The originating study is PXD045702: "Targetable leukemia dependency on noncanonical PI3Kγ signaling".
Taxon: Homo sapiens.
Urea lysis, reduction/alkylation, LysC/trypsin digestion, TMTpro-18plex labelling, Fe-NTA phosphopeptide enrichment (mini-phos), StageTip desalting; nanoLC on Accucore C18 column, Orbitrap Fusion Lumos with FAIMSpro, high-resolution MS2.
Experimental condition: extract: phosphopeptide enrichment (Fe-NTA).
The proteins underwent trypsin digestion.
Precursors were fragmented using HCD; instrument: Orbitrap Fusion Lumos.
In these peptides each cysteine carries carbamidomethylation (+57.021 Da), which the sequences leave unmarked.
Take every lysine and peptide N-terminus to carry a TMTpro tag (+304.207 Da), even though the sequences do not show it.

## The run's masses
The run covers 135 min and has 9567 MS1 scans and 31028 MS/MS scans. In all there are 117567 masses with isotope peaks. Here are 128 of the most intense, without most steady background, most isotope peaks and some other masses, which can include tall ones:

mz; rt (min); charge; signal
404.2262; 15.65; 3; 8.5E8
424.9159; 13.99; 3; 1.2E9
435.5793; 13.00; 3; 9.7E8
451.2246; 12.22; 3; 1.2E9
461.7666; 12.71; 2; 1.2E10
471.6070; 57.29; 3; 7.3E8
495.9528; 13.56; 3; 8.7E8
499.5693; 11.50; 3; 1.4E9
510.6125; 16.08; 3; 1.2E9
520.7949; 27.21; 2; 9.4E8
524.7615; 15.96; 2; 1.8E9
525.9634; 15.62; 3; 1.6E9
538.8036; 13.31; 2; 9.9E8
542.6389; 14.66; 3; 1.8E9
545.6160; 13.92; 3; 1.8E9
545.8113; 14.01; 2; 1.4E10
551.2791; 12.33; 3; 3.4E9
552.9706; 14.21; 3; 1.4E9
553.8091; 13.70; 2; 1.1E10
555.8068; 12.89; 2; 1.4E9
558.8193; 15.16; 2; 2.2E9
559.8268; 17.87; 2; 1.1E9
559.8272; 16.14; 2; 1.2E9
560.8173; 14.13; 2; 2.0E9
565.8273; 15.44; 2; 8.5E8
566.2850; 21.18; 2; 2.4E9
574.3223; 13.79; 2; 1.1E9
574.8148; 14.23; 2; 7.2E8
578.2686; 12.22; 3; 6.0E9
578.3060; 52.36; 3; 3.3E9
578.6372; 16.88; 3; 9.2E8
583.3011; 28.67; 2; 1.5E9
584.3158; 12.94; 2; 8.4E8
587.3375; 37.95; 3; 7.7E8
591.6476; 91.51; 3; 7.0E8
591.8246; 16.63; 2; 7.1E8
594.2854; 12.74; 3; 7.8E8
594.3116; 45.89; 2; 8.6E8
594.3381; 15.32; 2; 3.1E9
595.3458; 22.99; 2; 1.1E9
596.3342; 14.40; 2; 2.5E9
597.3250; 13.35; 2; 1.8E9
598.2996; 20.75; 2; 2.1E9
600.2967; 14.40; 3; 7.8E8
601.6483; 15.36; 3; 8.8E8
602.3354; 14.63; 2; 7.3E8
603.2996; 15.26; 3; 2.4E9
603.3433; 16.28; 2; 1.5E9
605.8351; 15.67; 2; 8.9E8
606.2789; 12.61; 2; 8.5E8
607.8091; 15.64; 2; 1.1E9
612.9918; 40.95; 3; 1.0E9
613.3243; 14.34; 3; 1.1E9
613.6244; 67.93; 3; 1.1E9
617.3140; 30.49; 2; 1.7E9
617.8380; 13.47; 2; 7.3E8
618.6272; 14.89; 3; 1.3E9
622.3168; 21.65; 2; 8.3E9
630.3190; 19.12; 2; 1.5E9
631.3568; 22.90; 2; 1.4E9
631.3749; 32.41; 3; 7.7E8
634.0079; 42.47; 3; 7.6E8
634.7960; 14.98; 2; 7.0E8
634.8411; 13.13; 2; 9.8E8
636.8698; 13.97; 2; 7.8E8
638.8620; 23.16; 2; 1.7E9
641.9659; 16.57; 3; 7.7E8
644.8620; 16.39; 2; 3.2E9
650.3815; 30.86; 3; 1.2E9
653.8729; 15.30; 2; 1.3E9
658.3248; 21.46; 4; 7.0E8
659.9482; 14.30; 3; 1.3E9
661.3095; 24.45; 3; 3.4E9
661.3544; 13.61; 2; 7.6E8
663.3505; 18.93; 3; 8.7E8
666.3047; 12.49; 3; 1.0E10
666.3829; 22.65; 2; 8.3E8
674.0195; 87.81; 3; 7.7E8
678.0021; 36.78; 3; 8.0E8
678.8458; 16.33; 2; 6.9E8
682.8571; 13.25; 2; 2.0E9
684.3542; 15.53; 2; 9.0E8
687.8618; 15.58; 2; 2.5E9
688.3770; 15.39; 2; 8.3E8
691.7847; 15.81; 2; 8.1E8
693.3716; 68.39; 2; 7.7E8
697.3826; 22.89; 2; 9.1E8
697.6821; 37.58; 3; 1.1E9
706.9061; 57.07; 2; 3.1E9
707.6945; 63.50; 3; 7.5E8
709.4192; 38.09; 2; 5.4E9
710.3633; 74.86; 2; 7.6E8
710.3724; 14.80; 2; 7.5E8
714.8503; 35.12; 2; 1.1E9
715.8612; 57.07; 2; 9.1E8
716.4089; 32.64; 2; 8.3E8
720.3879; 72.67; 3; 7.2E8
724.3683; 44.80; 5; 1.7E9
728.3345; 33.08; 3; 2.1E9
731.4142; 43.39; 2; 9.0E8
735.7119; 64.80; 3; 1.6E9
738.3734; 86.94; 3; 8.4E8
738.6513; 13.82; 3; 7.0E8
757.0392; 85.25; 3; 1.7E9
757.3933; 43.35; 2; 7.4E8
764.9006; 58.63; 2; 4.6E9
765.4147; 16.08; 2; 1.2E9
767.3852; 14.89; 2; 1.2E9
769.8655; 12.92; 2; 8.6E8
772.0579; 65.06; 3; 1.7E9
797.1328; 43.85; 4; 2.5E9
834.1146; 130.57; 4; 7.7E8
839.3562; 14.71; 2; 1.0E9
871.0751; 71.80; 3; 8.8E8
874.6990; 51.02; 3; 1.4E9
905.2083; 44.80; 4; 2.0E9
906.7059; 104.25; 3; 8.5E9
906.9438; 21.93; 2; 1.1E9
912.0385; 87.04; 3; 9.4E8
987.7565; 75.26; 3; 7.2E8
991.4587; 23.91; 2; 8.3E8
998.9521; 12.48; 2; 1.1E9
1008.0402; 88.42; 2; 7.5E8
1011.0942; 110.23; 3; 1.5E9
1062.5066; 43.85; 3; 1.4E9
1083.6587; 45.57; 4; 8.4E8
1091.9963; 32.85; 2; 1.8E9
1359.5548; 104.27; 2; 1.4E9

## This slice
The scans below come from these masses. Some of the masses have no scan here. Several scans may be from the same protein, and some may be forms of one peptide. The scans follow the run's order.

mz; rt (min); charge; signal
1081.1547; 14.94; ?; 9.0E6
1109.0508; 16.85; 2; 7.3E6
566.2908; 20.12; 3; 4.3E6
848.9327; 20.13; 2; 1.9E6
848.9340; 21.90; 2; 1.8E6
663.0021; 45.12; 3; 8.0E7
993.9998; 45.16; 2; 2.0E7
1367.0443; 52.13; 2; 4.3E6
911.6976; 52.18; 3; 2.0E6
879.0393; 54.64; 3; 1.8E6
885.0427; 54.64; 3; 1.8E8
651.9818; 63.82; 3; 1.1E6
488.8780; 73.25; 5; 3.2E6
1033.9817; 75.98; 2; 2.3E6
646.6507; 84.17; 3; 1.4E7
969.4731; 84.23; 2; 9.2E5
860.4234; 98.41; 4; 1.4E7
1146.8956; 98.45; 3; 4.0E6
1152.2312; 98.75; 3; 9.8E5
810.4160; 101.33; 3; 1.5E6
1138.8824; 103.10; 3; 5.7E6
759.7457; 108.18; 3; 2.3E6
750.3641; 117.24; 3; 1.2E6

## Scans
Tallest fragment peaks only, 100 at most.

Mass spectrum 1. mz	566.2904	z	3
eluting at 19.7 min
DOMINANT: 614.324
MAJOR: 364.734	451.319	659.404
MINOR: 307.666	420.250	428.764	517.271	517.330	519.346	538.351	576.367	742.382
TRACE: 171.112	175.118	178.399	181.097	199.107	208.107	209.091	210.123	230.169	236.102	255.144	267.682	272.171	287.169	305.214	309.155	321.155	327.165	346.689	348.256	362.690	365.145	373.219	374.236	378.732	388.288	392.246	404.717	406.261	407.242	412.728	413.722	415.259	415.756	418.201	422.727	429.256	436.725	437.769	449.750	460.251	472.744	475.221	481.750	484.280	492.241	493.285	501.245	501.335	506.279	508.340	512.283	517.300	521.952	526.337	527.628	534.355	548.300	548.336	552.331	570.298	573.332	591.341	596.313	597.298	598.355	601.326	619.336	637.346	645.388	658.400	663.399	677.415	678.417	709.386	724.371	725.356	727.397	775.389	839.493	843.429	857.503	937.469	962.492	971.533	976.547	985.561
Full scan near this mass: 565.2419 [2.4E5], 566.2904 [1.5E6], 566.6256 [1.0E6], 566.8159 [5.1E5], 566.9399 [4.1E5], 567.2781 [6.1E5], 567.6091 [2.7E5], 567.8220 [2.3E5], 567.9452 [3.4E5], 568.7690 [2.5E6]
Labelled peaks: 614.324 (y6); 659.404 (b4-H3PO4); 307.666 (y6++); 517.271 (y5); 576.367 (b3); 519.346 (b2); 742.382 (y7); 362.690 (y7-H2O++); 406.261 (b1); 305.214 (tag ion); 937.469 (b6-H2O); 843.429 (y8); 181.097 (internal PT-H2O); 725.356 (y7-NH3); 272.171 (y2); 857.503 (b6-H3PO4); 255.144 (y2-NH3); 985.561 (b7-H3PO4); 460.251 (y4); 327.165 (internal PTQ); 199.107 (internal PT); 175.118 (y1); 597.298 (y6-NH3); 309.155 (internal PTQ-H2O); 171.112 (internal LG); 373.219 (y3); 724.371 (y7-H2O); 596.313 (y6-H2O); 501.335 (b2-H2O)
What it could be:
1. TLGT[+79.9663]PTQPGSTPR, probability 98%
From: Nucleoporin NUP35 (NUP35, Q8NFH5)

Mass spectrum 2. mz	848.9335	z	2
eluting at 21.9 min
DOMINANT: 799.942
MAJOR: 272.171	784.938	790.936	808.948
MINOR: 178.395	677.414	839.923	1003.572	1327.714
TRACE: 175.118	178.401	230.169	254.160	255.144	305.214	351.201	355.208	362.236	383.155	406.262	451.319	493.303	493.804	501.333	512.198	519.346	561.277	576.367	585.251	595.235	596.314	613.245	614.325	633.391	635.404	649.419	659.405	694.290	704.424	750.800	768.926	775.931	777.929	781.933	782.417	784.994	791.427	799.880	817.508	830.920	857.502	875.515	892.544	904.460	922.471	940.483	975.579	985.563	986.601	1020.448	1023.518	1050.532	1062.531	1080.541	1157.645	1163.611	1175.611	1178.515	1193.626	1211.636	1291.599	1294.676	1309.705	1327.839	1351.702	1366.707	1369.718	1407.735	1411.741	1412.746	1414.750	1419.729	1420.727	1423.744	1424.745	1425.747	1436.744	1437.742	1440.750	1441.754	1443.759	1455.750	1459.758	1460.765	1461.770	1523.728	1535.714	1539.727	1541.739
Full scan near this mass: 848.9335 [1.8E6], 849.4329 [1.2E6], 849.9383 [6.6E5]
The same neutral mass as scan 1, at another charge, but 2 min later. A modification may sit on another residue here, which would move the fragments between the two sites. The peaks in common include scan 1's b1, b2, b3, y1 and y2.
Labelled peaks: 799.942 (p-H3PO4++); 272.171 (y2); 1327.714 (b11-H3PO4); 677.414 (b4); 1003.572 (b7); 839.923 (p-H2O++); 406.262 (b1); 175.118 (y1); 922.471 (y9-H3PO4); 694.290 (y6); 519.346 (b2); 576.367 (b3); 875.515 (b6); 985.563 (b7-H2O); 649.419 (a4); 975.579 (a7); 596.314 (y6-H3PO4); 1080.541 (y11-H3PO4); 1020.448 (y9); 1193.626 (y12-H3PO4); 255.144 (y2-NH3); 1157.645 (b9); 355.208 (y3-H3PO4); 1291.599 (y12); 305.214 (tag ion); 1178.515 (y11); 254.160 (y2-H2O); 659.405 (b4-H2O); 1023.518 (y10-H3PO4); 857.502 (b6-H2O); 501.333 (b2-H2O)
What it could be:
1. TLGTPTQPGST[+79.9663]PR, probability 95%
From: Nucleoporin NUP35 (NUP35, Q8NFH5)

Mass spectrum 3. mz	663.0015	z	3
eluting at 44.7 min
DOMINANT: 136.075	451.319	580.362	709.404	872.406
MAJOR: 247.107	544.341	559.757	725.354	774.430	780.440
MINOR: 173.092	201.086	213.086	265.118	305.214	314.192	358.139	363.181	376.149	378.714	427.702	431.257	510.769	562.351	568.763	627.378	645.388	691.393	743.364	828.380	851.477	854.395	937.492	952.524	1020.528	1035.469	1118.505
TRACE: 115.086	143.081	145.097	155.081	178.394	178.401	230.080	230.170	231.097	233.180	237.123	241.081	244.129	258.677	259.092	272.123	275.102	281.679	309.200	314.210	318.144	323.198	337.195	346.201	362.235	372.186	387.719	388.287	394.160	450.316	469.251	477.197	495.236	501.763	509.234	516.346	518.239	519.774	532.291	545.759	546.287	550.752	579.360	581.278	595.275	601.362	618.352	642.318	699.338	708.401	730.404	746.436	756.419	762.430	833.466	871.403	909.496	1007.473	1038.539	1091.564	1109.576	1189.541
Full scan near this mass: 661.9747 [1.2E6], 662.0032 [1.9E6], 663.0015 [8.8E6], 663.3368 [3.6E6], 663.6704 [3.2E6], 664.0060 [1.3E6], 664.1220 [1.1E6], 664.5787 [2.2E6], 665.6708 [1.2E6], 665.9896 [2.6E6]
Labelled peaks: 872.406 (b5); 451.319 (y1); 580.362 (y2); 136.075 (immonium Y); 709.404 (y3); 780.440 (y4); 544.341 (b3-H3PO4); 774.430 (b5-H3PO4); 725.354 (b4-H2O); 247.107 (internal YT-H2O); 851.477 (y5); 854.395 (b5-H2O); 1035.469 (b6); 562.351 (y2-H2O); 691.393 (y3-H2O); 173.092 (internal TA); 952.524 (y6); 431.257 (b2-H3PO4); 645.388 (b4-H3PO4); 201.086 (internal AE); 1118.505 (b7-H2O); 937.492 (b6-H3PO4); 743.364 (b4); 265.118 (internal YT); 305.214 (tag ion); 376.149 (internal TEY-H2O); 213.086 (internal TE-H2O); 241.081 (internal EE-H2O); 762.430 (y4-H2O); 231.097 (internal TE); 1109.576 (b8-H3PO4); 281.679 (y2-H2O++); 1038.539 (b7-H3PO4); 237.123 (internal YT-CO); 145.097 (internal TA-CO); 143.081 (internal AA); 1007.473 (a6); 244.129 (internal TAA); 1189.541 (b8-H2O); 642.318 (b3); 346.201 (y3-H2O++); 833.466 (y5-H2O); 259.092 (internal EE); 115.086 (internal AA-CO); 362.235 (b1); 394.160 (internal TEY); 155.081 (internal TA-H2O); 272.123 (internal AAE)
What it could be:
1. GS[+79.9663]ITEYTAAEEK, probability 99%
From: BCL2/adenovirus E1B 19 kDa protein-interacting protein 2 (BNIP2, Q12982)

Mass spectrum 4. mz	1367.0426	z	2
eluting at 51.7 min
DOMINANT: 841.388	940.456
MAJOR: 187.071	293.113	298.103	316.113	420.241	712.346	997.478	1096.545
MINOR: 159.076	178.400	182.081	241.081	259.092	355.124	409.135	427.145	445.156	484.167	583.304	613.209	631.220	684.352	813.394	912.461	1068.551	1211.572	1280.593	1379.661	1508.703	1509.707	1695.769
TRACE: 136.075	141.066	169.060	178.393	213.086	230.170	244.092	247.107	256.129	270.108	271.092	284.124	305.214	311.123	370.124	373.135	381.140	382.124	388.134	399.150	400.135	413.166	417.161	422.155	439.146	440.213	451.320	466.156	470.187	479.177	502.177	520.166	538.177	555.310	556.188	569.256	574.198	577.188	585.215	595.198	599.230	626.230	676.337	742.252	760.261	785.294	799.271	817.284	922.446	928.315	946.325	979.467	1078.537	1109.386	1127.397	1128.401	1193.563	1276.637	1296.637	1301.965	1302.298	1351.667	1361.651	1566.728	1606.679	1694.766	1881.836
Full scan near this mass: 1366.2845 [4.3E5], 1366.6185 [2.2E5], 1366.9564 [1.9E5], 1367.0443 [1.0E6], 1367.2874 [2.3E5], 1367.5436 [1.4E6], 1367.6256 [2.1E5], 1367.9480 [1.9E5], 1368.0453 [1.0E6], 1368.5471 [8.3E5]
Labelled peaks: 841.388 (b4); 940.456 (b5); 997.478 (b6); 187.071 (internal EG); 1096.545 (b7); 316.113 (internal EGE); 420.241 (b1); 712.346 (b3); 298.103 (internal EGE-H2O); 293.113 (y2-H2O); 259.092 (internal EE); 1211.572 (b8); 241.081 (internal EE-H2O); 1379.661 (b10-H3PO4); 1280.593 (b9-H3PO4); 1509.707 (b11-H3PO4 iso1); 445.156 (internal EGEE); 1508.703 (b11-H3PO4); 583.304 (b2); 813.394 (a4); 912.461 (a5); 1695.769 (b13-H3PO4 iso1); 182.081 (y1); 684.352 (a3); 159.076 (internal EG-CO); 1068.551 (a7); 1694.766 (b13-H3PO4); 244.092 (internal GEG); 169.060 (internal EG-H2O); 136.075 (immonium Y); 1606.679 (b11); 311.123 (y2); 626.230 (y5); 479.177 (y4-H2O); 305.214 (tag ion); 922.446 (b5-H2O); 370.124 (internal EEE-H2O); 555.310 (a2); 1128.401 (y10 iso1); 1193.563 (b8-H2O); 422.155 (y3-H2O); 979.467 (b6-H2O); 1127.397 (y10); 373.135 (internal EGEG); 1078.537 (b7-H2O); 388.134 (internal EEE); 1109.386 (y10-H2O)
What it could be:
1. DYEEVGVDS[+79.9663]VEGEGEEEGEEY, probability 99%
From: Tubulin alpha-1B chain (TUBA1B, P68363) (or a close relative)

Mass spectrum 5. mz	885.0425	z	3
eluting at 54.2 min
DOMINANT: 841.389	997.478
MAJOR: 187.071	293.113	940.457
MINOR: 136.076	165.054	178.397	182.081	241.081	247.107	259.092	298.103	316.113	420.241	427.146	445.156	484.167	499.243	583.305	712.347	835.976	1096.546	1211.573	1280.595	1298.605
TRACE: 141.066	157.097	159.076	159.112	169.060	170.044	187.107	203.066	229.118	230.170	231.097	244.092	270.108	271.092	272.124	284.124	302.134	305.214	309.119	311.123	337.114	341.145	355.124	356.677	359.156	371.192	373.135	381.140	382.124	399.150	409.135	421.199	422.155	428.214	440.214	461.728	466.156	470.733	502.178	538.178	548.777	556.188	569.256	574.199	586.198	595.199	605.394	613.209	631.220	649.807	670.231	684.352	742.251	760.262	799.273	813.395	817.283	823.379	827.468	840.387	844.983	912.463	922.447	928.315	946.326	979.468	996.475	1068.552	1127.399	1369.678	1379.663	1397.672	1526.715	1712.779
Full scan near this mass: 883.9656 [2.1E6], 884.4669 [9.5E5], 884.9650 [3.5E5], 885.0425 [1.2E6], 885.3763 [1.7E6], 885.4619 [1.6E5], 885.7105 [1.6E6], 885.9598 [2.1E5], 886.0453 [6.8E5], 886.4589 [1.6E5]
Compared with scan 4, this peptide measures about 79.96 Da lighter. Recurring here: scan 4's b4, b5, b6, b7, b8, y1, y2 and y10. Moved by the same mass: scan 4's b11 to 1526.715.
Labelled peaks: 841.389 (b4); 997.478 (b6); 940.457 (b5); 293.113 (y2-H2O); 187.071 (internal EG); 712.347 (b3); 1096.546 (b7); 316.113 (internal EGE); 182.081 (y1); 298.103 (internal EGE-H2O); 1211.573 (b8); 1280.595 (b9-H2O); 241.081 (internal EE-H2O); 136.076 (immonium Y); 259.092 (internal EE); 583.305 (b2); 420.241 (b1); 445.156 (internal EGEE); 1298.605 (b9); 284.124 (internal VDS-H2O); 813.395 (a4); 1526.715 (b11); 912.463 (a5); 823.379 (b4-H2O); 159.076 (internal EG-CO); 979.468 (b6-H2O); 1379.663 (b10-H2O); 157.097 (internal VG); 311.123 (y2); 1397.672 (b10); 272.124 (internal GVD); 244.092 (internal GEG); 203.066 (internal DS); 1068.552 (a7); 371.192 (internal VGVD); 169.060 (internal EG-H2O); 922.447 (b5-H2O); 159.112 (internal SV-CO); 373.135 (internal EGEG); 359.156 (internal GVDS); 229.118 (internal EV); 302.134 (internal VDS); 231.097 (internal EE-CO); 187.107 (internal SV); 684.352 (a3); 1127.399 (y10); 1369.678 (a10); 305.214 (tag ion); 422.155 (y3-H2O); 1712.779 (b13)
What it could be:
1. DYEEVGVDSVEGEGEEEGEEY, probability 99%
From: Tubulin alpha-1B chain (TUBA1B, P68363) (or a close relative)

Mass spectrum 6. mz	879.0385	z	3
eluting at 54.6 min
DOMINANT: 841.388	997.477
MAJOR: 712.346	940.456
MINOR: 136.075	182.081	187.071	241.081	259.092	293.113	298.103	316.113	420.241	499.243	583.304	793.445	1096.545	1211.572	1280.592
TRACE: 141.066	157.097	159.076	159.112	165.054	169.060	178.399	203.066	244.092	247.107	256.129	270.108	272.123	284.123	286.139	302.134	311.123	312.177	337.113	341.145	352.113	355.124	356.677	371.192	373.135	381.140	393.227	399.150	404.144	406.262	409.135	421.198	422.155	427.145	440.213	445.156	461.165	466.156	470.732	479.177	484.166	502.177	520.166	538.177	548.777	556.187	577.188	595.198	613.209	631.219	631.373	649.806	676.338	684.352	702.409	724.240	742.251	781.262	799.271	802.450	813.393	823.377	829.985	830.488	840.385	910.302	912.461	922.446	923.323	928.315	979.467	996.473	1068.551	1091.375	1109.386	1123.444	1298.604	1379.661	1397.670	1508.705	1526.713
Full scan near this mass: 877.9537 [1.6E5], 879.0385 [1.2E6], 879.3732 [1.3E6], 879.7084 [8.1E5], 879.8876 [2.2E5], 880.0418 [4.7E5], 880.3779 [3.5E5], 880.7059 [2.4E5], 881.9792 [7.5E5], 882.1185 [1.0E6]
Against scan 5, the neutral mass is about 18.01 Da lighter. Recurring here: scan 5's b6, b7, b8, b9, b10, b11, y1 and y2. Moved by the same mass: scan 5's y10 to 1109.386.
Labelled peaks: 841.388 (b4); 997.477 (b6); 940.456 (b5); 712.346 (b3); 136.075 (immonium Y); 1096.545 (b7); 187.071 (internal EG); 293.113 (y2-H2O); 298.103 (internal EGE[-18.0106]); 1280.592 (b9-H2O); 316.113 (internal EGE); 1211.572 (b8); 182.081 (y1); 241.081 (internal E[-18.0106]E); 583.304 (b2); 420.241 (b1); 259.092 (internal EE); 427.145 (internal EEGE[-18.0106]); 1298.604 (b9); 284.123 (internal VDS-H2O); 813.393 (a4); 1526.713 (b11); 979.467 (b6-H2O); 157.097 (internal VG); 1379.661 (b10-H2O); 445.156 (internal EGEE); 823.377 (b4-H2O); 159.076 (internal EG-CO); 912.461 (a5); 169.060 (internal GE[-18.0106]); 272.123 (internal GVD); 371.192 (internal VGVD); 479.177 (y4); 1068.551 (a7); 203.066 (internal DS); 922.446 (b5-H2O); 1109.386 (y10); 1397.670 (b10); 404.144 (y3-H2O); 923.323 (y8); 244.092 (internal GEG); 684.352 (a3); 141.066 (internal GE[-18.0106]-CO); 302.134 (internal VDS); 1091.375 (y10-H2O); 461.165 (y4-H2O); 311.123 (y2); 1508.705 (b11-H2O); 422.155 (y3); 373.135 (internal EGEG); 286.139 (internal EVG)
What it could be:
1. DYEEVGVDSVEGEGEEEGE[-18.0106]EY, probability 65%
2. DYEEVGVDSVEGEGEEEGEE[-18.0106]Y, probability 15%
3. none of these, probability 20%
The doubt is over which residue is modified.
From: Tubulin alpha-1B chain (TUBA1B, P68363) (or a close relative), if the peptide is right

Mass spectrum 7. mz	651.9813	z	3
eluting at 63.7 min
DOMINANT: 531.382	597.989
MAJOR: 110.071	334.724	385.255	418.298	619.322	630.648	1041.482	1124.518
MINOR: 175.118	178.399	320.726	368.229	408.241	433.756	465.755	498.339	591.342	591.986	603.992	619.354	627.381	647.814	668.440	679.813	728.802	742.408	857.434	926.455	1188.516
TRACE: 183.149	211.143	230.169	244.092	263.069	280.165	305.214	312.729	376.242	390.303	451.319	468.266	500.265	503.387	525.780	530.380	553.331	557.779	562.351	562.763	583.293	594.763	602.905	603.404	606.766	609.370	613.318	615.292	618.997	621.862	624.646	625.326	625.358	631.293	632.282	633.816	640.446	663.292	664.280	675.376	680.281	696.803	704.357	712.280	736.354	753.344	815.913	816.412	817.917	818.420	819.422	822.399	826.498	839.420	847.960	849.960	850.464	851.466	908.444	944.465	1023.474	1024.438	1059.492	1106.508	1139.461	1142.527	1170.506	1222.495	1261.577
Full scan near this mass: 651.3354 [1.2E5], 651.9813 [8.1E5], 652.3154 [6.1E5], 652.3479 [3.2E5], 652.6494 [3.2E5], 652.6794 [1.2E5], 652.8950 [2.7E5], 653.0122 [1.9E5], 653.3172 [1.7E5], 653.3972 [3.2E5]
Labelled peaks: 531.382 (b2); 385.255 (y3); 334.724 (b3++); 1041.482 (y9-H3PO4); 110.071 (immonium H); 418.298 (b1); 619.322 (p-H3PO4+++); 630.648 (p-CH4SO+++); 926.455 (y8-H3PO4); 627.381 (y5); 498.339 (y4); 742.408 (y6); 668.440 (b3); 175.118 (y1); 857.434 (y7); 368.229 (y3-NH3); 408.241 (b4++); 1188.516 (y10-H3PO4); 679.813 (b9-H3PO4++); 728.802 (b9++); 465.755 (b5++); 615.292 (b8-H3PO4++); 640.446 (a3); 664.280 (b8++); 1024.438 (y8); 609.370 (y5-H2O); 663.292 (y11-H3PO4++); 1222.495 (y10-CH4SO); 390.303 (a1); 503.387 (a2); 500.265 (b6-H3PO4++); 305.214 (tag ion); 712.280 (y11++); 606.766 (b7++); 557.779 (b7-H3PO4++); 680.281 (y11-CH4SO++); 211.143 (internal IP); 183.149 (internal IP-CO); 263.069 (internal M[+15.9949]D); 839.420 (y7-H2O); 594.763 (y10-H3PO4++); 1139.461 (y9); 736.354 (b10-H3PO4++)
What it could be:
1. LLHM[+15.9949]DS[+79.9663]DDEIPIR, probability 99%
From: Centrosome and spindle pole-associated protein 1 (CSPP1, Q1MSJ5)

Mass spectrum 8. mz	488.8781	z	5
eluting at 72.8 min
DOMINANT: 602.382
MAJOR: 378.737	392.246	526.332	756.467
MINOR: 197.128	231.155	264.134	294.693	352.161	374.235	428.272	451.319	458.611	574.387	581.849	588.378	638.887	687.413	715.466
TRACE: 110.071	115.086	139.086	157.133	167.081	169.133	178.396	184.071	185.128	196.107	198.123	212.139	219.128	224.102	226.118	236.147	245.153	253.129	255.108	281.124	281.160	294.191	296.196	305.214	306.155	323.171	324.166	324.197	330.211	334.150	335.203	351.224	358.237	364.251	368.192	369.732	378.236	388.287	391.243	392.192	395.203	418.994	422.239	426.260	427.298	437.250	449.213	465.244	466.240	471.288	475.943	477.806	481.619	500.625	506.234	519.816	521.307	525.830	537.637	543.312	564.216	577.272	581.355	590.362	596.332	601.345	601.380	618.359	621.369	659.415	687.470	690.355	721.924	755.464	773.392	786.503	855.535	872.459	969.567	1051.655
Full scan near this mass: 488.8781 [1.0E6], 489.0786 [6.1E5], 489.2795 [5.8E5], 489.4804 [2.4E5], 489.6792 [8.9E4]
Labelled peaks: 602.382 (b3); 392.246 (b1); 378.737 (y4++); 756.467 (y4); 526.332 (y7++); 294.693 (y2++); 638.887 (y9++); 451.319 (y1); 574.387 (a3); 197.128 (internal PV); 715.466 (b4); 458.611 (y10+++); 428.272 (y5++); 687.413 (y10++); 588.378 (y2); 581.849 (y8-NH3++); 226.118 (internal PQ); 296.196 (internal PVV); 169.133 (internal PV-CO); 1051.655 (y7); 659.415 (y3); 323.171 (internal PPQ); 330.211 (y3++); 351.224 (y7+++); 855.535 (y5); 590.362 (y8++); 305.214 (tag ion); 110.071 (immonium H); 157.133 (internal LA-CO); 521.307 (internal PQPVV); 618.359 (internal PPQPVV); 422.239 (internal PQPV); 306.155 (internal PAH); 969.567 (b8-H3PO4); 185.128 (internal LA); 426.260 (y9+++); 477.806 (y6++); 471.288 (b2-H2O); 364.251 (a1); 687.470 (a4); 721.924 (y11-H3PO4++); 198.123 (internal PQ-CO); 601.345 (internal PVVPAH); 786.503 (b5)
What it could be:
1. SPLLAGGS[+79.9663]PPQPVVPAHK, probability 99%
From: Nucleoporin NUP35 (NUP35, Q8NFH5)

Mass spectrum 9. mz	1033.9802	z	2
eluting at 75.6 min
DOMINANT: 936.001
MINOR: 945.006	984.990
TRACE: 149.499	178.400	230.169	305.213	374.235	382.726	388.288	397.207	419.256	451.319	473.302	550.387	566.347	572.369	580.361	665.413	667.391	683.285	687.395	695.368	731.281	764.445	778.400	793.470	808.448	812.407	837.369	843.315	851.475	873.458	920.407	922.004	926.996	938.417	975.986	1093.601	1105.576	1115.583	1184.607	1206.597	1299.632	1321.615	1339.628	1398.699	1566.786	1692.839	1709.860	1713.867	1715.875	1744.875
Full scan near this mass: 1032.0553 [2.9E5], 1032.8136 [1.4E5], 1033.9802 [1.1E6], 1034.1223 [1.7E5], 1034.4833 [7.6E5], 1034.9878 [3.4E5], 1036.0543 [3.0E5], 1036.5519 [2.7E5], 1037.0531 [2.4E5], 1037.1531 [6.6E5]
Relative to scan 3, the neutral mass is about 79.96 Da heavier. The peaks in common include that scan's y1, y2 and y5.
Labelled peaks: 984.990 (p-H3PO4++); 451.319 (y1); 580.361 (y2); 1115.583 (y7); 305.213 (tag ion); 851.475 (y5)
What it could be:
1. GS[+79.9663]IT[+79.9663]EYTAAEEK, probability 75%
2. none of these, probability 25%
From: BCL2/adenovirus E1B 19 kDa protein-interacting protein 2 (BNIP2, Q12982), if the peptide is right

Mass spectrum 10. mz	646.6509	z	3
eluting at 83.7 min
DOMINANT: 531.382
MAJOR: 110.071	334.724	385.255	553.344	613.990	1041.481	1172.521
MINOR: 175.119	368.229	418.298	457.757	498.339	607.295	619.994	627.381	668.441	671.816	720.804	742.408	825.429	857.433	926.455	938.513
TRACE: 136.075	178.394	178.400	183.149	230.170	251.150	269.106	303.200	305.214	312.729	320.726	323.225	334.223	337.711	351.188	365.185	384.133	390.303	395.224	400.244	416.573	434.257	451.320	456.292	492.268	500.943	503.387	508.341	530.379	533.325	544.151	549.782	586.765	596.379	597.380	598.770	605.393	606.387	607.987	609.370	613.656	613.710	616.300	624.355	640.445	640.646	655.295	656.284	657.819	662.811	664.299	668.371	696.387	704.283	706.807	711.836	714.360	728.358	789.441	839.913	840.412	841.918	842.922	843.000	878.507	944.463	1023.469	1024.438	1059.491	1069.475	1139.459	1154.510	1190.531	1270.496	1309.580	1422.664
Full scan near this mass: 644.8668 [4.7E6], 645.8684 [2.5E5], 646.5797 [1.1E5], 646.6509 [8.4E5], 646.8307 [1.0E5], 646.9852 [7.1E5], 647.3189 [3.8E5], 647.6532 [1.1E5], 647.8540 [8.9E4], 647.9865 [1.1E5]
Compared with scan 7, this peptide measures about 15.99 Da lighter. The peaks in common include that scan's y1, y3, y4, y5, y6, y7, y8 and y9. Moved by the same mass, divided by the ion's charge: that scan's b4++ to 400.244, b5++ to 457.757, b7++ to 598.770, b8++ to 656.284, b9++ to 720.804.
Labelled peaks: 531.382 (b2); 1041.481 (y9-H3PO4); 613.990 (p-H3PO4+++); 1172.521 (y10-H3PO4); 110.071 (immonium H); 334.724 (b3++); 385.255 (y3); 418.298 (b1); 926.455 (y8-H3PO4); 457.757 (b5++); 175.119 (y1); 498.339 (y4); 742.408 (y6); 668.441 (b3); 627.381 (y5); 671.816 (b9-H3PO4++); 368.229 (y3-NH3); 607.295 (b8-H3PO4++); 857.433 (y7); 720.804 (b9++); 492.268 (b6-H3PO4++); 1309.580 (y11-H3PO4); 656.284 (b8++); 549.782 (b7-H3PO4++); 655.295 (y11-H3PO4++); 840.412 (y7-NH3); 400.244 (b4++); 640.445 (a3); 503.387 (a2); 609.370 (y5-H2O); 1024.438 (y8); 728.358 (b10-H3PO4++); 305.214 (tag ion); 1270.496 (y10); 390.303 (a1); 1139.459 (y9); 1422.664 (y12-H3PO4); 384.133 (internal HMD); 711.836 (y12-H3PO4++); 704.283 (y11++); 586.765 (y10-H3PO4++); 640.646 (p-H2O+++); 598.770 (b7++); 269.106 (internal HM); 251.150 (internal LH)
What it could be:
1. LLHMDS[+79.9663]DDEIPIR, probability 99%
From: Centrosome and spindle pole-associated protein 1 (CSPP1, Q1MSJ5)

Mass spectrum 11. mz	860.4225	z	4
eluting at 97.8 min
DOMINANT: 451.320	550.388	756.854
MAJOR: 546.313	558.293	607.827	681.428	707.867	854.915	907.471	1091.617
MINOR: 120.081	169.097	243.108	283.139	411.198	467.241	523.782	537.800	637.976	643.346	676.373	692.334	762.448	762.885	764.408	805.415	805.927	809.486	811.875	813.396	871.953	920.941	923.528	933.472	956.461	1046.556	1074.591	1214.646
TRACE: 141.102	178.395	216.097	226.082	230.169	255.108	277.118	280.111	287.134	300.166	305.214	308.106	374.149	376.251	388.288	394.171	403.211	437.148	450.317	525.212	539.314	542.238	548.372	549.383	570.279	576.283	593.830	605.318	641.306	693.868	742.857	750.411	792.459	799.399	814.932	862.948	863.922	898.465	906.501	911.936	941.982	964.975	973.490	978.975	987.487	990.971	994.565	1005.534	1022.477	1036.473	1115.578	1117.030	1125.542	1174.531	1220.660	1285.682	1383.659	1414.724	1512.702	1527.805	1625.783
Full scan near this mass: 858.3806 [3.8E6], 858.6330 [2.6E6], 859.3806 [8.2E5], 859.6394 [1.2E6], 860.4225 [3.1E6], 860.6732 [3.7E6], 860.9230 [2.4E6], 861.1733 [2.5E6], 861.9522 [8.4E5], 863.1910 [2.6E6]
Labelled peaks: 451.320 (y1); 550.388 (y2); 756.854 (b10++); 707.867 (b10-H3PO4++); 681.428 (y3); 1091.617 (y7); 546.313 (y7++); 607.827 (b8-H3PO4++); 558.293 (b7-H3PO4++); 907.471 (b14-H3PO4++); 854.915 (b12-H2O++); 813.396 (b11++); 692.334 (b9++); 764.408 (b11-H3PO4++); 956.461 (b14++); 120.081 (immonium F); 411.198 (internal PANQ); 643.346 (b9-H3PO4++); 467.241 (b5++); 933.472 (b5); 809.486 (y4); 283.139 (internal PAN); 923.528 (y5); 523.782 (b6++); 1214.646 (b8-H3PO4); 1046.556 (b6); 1074.591 (y7-NH3); 871.953 (b13-H3PO4++); 805.415 (b4); 243.108 (internal NQ); 920.941 (b13++); 169.097 (internal PA); 537.800 (y7-NH3++); 676.373 (b3); 437.148 (internal CFE); 1115.578 (b7-H3PO4); 994.565 (y6); 1125.542 (b17-H3PO4++); 1414.724 (b10-H3PO4); 542.238 (internal PANQM); 792.459 (y4-NH3); 1285.682 (b9-H3PO4); 814.932 (b12-H3PO4++); 277.118 (internal FE); 280.111 (internal CF-CO); 987.487 (b15-H3PO4++); 911.936 (b13-H2O++); 1527.805 (b11-H3PO4); 1036.473 (b15++); 141.102 (internal PA-CO); 1512.702 (b10); 287.134 (internal TNA); 539.314 (b2); 374.149 (internal NQM); 216.097 (internal TN); 1174.531 (b17++); 308.106 (internal CF); 1383.659 (b9); 305.214 (tag ion); 906.501 (y5-NH3); 403.211 (b4++); 1625.783 (b11); 641.306 (internal PANQMV); 376.251 (b1); 1220.660 (y8); 863.922 (b12++)
What it could be:
1. AYHEQLS[+79.9663]VAEITNACFEPANQMVK, probability 99%
From: Tubulin alpha-1B chain (TUBA1B, P68363) (or a close relative)

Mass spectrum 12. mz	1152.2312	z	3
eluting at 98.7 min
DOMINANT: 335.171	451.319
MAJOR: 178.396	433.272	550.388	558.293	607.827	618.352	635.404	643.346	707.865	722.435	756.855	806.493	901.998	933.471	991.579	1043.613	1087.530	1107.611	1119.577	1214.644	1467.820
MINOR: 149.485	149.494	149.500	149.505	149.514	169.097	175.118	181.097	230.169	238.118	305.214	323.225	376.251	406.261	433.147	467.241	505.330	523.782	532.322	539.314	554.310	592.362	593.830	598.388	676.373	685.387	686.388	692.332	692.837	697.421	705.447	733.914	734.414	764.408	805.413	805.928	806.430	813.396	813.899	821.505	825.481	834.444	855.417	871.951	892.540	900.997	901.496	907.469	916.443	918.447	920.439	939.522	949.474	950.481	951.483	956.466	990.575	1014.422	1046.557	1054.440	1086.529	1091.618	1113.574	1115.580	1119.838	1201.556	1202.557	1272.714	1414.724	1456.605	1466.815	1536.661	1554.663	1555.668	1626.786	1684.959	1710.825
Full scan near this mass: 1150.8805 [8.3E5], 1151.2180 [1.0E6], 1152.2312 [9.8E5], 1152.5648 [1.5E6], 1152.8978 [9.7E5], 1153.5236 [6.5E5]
Compared with scan 11, the neutral mass is about 16.01 Da heavier. The peaks in common include scan 11's b6, b6++, b9++, b10++, b11++, b14++, y1 and y2. Shifted by that mass, divided by the ion's charge: that scan's y4 to 825.481, y5 to 939.522, y7 to 1107.611, y7++ to 554.310.
Labelled peaks: 451.319 (y1); 1107.611 (y7); 707.865 (b10-H3PO4++); 1043.613 (y7-CH4SO); 558.293 (b7-H3PO4++); 756.855 (b10++); 607.827 (b8-H3PO4++); 643.346 (b9-H3PO4++); 550.388 (y2); 933.471 (b5); 1214.644 (b8-H3PO4); 554.310 (y7++); 1414.724 (b10-H3PO4); 1046.557 (b6); 813.899 (b11++ iso1); 805.413 (b4); 764.408 (b11-H3PO4++); 467.241 (b5++); 523.782 (b6++); 305.214 (tag ion); 907.469 (b14-H3PO4++); 1115.580 (b7-H3PO4); 939.522 (y5); 813.396 (b11++); 871.951 (b13-H3PO4++); 692.837 (b9++ iso1); 956.466 (b14++); 692.332 (b9++); 539.314 (b2); 676.373 (b3); 697.421 (y3); 376.251 (b1); 825.481 (y4); 916.443 (b5-NH3); 1710.825 (y12-H2O)
What it could be:
1. AYHEQLS[+79.9663]VAEITNACFEPANQM[+15.9949]VK, probability 99%
From: Tubulin alpha-1B chain (TUBA1B, P68363) (or a close relative)

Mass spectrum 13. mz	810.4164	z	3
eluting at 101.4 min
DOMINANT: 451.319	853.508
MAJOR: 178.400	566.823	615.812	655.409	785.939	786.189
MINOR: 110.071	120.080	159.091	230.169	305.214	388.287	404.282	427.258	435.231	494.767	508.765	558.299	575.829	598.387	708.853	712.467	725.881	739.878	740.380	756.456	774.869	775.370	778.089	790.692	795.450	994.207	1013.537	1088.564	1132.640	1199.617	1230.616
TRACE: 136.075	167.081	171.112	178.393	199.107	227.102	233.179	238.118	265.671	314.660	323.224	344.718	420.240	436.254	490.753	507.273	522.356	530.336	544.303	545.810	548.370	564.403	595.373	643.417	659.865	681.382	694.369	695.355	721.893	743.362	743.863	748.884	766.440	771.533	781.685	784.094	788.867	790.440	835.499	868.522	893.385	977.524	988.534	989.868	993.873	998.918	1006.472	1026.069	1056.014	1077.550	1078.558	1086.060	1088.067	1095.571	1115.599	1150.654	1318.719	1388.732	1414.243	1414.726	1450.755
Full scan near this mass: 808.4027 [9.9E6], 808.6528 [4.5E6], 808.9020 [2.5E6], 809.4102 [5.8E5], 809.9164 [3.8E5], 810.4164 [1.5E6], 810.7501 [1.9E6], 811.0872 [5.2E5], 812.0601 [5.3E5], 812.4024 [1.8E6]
Labelled peaks: 853.508 (y5); 451.319 (y1); 615.812 (b7++); 655.409 (y3); 566.823 (b7-H3PO4++); 598.387 (y2); 120.080 (immonium F); 756.456 (y4); 305.214 (tag ion); 1132.640 (b7-H3PO4); 427.258 (y5++); 435.231 (b4++); 1013.537 (y6); 558.299 (b6++); 159.091 (immonium W); 508.765 (b5++); 1230.616 (b7); 1199.617 (y7); 739.878 (b9-H3PO4++); 708.853 (b8++); 199.107 (internal PT); 788.867 (b9++); 171.112 (internal PT-CO); 530.336 (b2-H3PO4); 659.865 (b8-H3PO4++); 265.671 (b2-H3PO4++); 507.273 (y6++); 835.499 (y5-H2O); 314.660 (b2++); 1318.719 (b8-H3PO4); 1115.599 (b6); 643.417 (b3-H3PO4)
What it could be:
1. RS[+79.9663]IQFVDWCPTGFK, probability 99%
From: Tubulin alpha-1B chain (TUBA1B, P68363) (or a close relative)

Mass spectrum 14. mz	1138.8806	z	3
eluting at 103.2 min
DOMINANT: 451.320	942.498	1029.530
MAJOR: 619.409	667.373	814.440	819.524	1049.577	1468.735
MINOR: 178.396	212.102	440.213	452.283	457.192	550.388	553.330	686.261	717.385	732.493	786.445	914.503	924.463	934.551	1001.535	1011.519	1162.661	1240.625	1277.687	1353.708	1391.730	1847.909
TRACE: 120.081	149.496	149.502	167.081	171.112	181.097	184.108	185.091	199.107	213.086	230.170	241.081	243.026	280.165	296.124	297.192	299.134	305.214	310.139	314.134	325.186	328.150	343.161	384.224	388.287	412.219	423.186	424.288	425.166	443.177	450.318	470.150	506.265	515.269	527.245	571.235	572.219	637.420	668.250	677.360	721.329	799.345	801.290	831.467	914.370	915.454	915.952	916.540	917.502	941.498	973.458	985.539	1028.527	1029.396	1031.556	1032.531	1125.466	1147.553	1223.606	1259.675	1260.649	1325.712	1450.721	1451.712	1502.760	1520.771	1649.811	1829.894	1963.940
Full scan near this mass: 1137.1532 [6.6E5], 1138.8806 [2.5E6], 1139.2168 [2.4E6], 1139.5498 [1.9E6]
Labelled peaks: no assignments
What it could be: no confident match

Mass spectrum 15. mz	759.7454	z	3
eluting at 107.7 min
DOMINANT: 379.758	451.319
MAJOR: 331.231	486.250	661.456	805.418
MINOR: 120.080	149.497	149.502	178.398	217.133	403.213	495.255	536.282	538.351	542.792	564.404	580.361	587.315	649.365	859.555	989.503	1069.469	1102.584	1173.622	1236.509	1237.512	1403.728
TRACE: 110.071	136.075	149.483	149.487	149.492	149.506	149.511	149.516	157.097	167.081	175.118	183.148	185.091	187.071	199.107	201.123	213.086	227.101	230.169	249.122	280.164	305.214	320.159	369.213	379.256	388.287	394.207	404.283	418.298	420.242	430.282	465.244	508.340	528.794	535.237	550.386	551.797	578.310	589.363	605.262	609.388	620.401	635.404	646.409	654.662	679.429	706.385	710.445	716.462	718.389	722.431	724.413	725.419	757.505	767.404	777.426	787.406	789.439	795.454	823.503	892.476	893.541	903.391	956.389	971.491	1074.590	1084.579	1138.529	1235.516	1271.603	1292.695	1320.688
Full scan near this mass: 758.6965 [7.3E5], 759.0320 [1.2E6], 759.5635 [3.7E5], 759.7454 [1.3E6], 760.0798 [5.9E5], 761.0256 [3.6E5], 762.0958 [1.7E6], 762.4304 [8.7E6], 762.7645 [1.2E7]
Labelled peaks: 379.758 (y4++); 451.319 (y1); 661.456 (y3); 805.418 (b5-H3PO4); 331.231 (y3++); 120.080 (immonium F); 649.365 (b3); 564.404 (y2); 1173.622 (b9-H3PO4); 859.555 (y5); 989.503 (b7-H3PO4); 1069.469 (b7-H2O); 1102.584 (b8-H3PO4); 536.282 (b2); 305.214 (tag ion); 1320.688 (b10-H3PO4); 718.389 (b4-H2O); 1271.603 (b9); 249.122 (internal FT); 167.081 (internal PS-H2O); 185.091 (internal PS); 465.244 (b1); 199.107 (internal TP); 903.391 (b5); 201.123 (internal LS); 157.097 (internal PS-CO); 369.213 (internal PSLA); 722.431 (y11-H3PO4++); 320.159 (internal AFT); 430.282 (y5++)
What it could be:
1. CALSS[+79.9663]PSLAFTPPIK, probability 60%
2. CALS[+79.9663]SPSLAFTPPIK, probability 40%
The doubt is over which residue is modified.
From: Nucleoporin NUP35 (NUP35, Q8NFH5)

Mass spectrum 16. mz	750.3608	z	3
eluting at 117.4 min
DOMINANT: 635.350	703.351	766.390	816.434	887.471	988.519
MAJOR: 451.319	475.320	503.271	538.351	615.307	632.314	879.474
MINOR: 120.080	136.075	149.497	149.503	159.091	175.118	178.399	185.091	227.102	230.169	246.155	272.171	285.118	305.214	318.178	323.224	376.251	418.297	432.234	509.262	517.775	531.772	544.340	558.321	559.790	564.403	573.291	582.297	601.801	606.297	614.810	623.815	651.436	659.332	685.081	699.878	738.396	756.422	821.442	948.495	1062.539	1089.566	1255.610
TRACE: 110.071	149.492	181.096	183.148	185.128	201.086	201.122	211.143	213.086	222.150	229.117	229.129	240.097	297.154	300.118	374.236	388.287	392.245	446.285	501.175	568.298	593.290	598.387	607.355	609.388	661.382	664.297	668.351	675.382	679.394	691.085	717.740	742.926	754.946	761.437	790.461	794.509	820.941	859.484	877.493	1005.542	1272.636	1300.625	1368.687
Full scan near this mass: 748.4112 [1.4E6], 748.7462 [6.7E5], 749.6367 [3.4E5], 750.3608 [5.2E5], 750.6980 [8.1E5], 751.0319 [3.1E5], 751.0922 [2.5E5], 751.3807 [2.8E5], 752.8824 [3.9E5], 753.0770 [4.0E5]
Labelled peaks: 703.351 (y6); 766.390 (b4); 635.350 (b3); 887.471 (y8); 816.434 (y7); 988.519 (y9); 475.320 (b2); 503.271 (y4); 879.474 (b5); 632.314 (y5); 376.251 (b1); 175.118 (y1); 1089.566 (y10); 738.396 (a4); 432.234 (y3); 948.495 (b6-H3PO4); 1062.539 (b7-H3PO4); 159.091 (immonium W); 305.214 (tag ion); 246.155 (y2); 1272.636 (y12-H3PO4); 607.355 (a3); 229.129 (y2-NH3); 185.128 (internal AI); 201.086 (internal AE)
What it could be:
1. AVCMLS[+79.9663]NTTAIAEAWAR, probability 99%
From: Tubulin alpha-1B chain (TUBA1B, P68363) (or a close relative)

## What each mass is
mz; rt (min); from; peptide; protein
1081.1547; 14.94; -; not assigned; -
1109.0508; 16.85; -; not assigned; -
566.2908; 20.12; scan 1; TLGT[+79.9663]PTQPGSTPR; NUP35
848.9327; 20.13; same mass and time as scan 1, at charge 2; TLGT[+79.9663]PTQPGSTPR; NUP35
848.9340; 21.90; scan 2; TLGTPTQPGST[+79.9663]PR; NUP35
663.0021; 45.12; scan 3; GS[+79.9663]ITEYTAAEEK; BNIP2
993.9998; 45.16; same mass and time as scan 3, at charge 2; GS[+79.9663]ITEYTAAEEK; BNIP2
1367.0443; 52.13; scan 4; DYEEVGVDS[+79.9663]VEGEGEEEGEEY; TUBA1B (or a close relative)
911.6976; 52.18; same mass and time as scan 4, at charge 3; DYEEVGVDS[+79.9663]VEGEGEEEGEEY; TUBA1B (or a close relative)
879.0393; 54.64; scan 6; DYEEVGVDSVEGEGEEEGE[-18.0106]EY (uncertain); TUBA1B (or a close relative), if the peptide is right
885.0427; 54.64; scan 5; DYEEVGVDSVEGEGEEEGEEY; TUBA1B (or a close relative)
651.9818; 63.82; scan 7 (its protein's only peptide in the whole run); LLHM[+15.9949]DS[+79.9663]DDEIPIR; CSPP1 (rests on one peptide)
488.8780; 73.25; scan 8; SPLLAGGS[+79.9663]PPQPVVPAHK; NUP35
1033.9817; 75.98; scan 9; GS[+79.9663]IT[+79.9663]EYTAAEEK (uncertain); BNIP2, if the peptide is right
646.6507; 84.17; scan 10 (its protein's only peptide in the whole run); LLHMDS[+79.9663]DDEIPIR; CSPP1 (rests on one peptide)
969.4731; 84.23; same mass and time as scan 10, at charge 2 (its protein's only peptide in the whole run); LLHMDS[+79.9663]DDEIPIR; CSPP1 (rests on one peptide)
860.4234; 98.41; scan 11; AYHEQLS[+79.9663]VAEITNACFEPANQMVK; TUBA1B (or a close relative)
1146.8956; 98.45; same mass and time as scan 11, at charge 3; AYHEQLS[+79.9663]VAEITNACFEPANQMVK; TUBA1B (or a close relative)
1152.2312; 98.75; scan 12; AYHEQLS[+79.9663]VAEITNACFEPANQM[+15.9949]VK; TUBA1B (or a close relative)
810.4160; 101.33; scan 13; RS[+79.9663]IQFVDWCPTGFK; TUBA1B (or a close relative)
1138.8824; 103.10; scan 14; not assigned; -
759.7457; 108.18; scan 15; CALSS[+79.9663]PSLAFTPPIK (site uncertain); NUP35
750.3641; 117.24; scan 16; AVCMLS[+79.9663]NTTAIAEAWAR; TUBA1B (or a close relative)

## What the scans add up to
- Scans 1, 2, 8 and 15: 3 peptides of Nucleoporin NUP35 (NUP35, Q8NFH5). These scans cover residues 66-83 and 255-282 of its 326 residues.
- Scans 4, 5, 11, 12, 13 and 16: 4 peptides of Tubulin alpha-1B chain (TUBA1B, P68363). These scans cover residues 281-304, 339-352, 374-390 and 431-451 of its 451 residues. Each could also come from a close relative. Scan 6 may belong here too.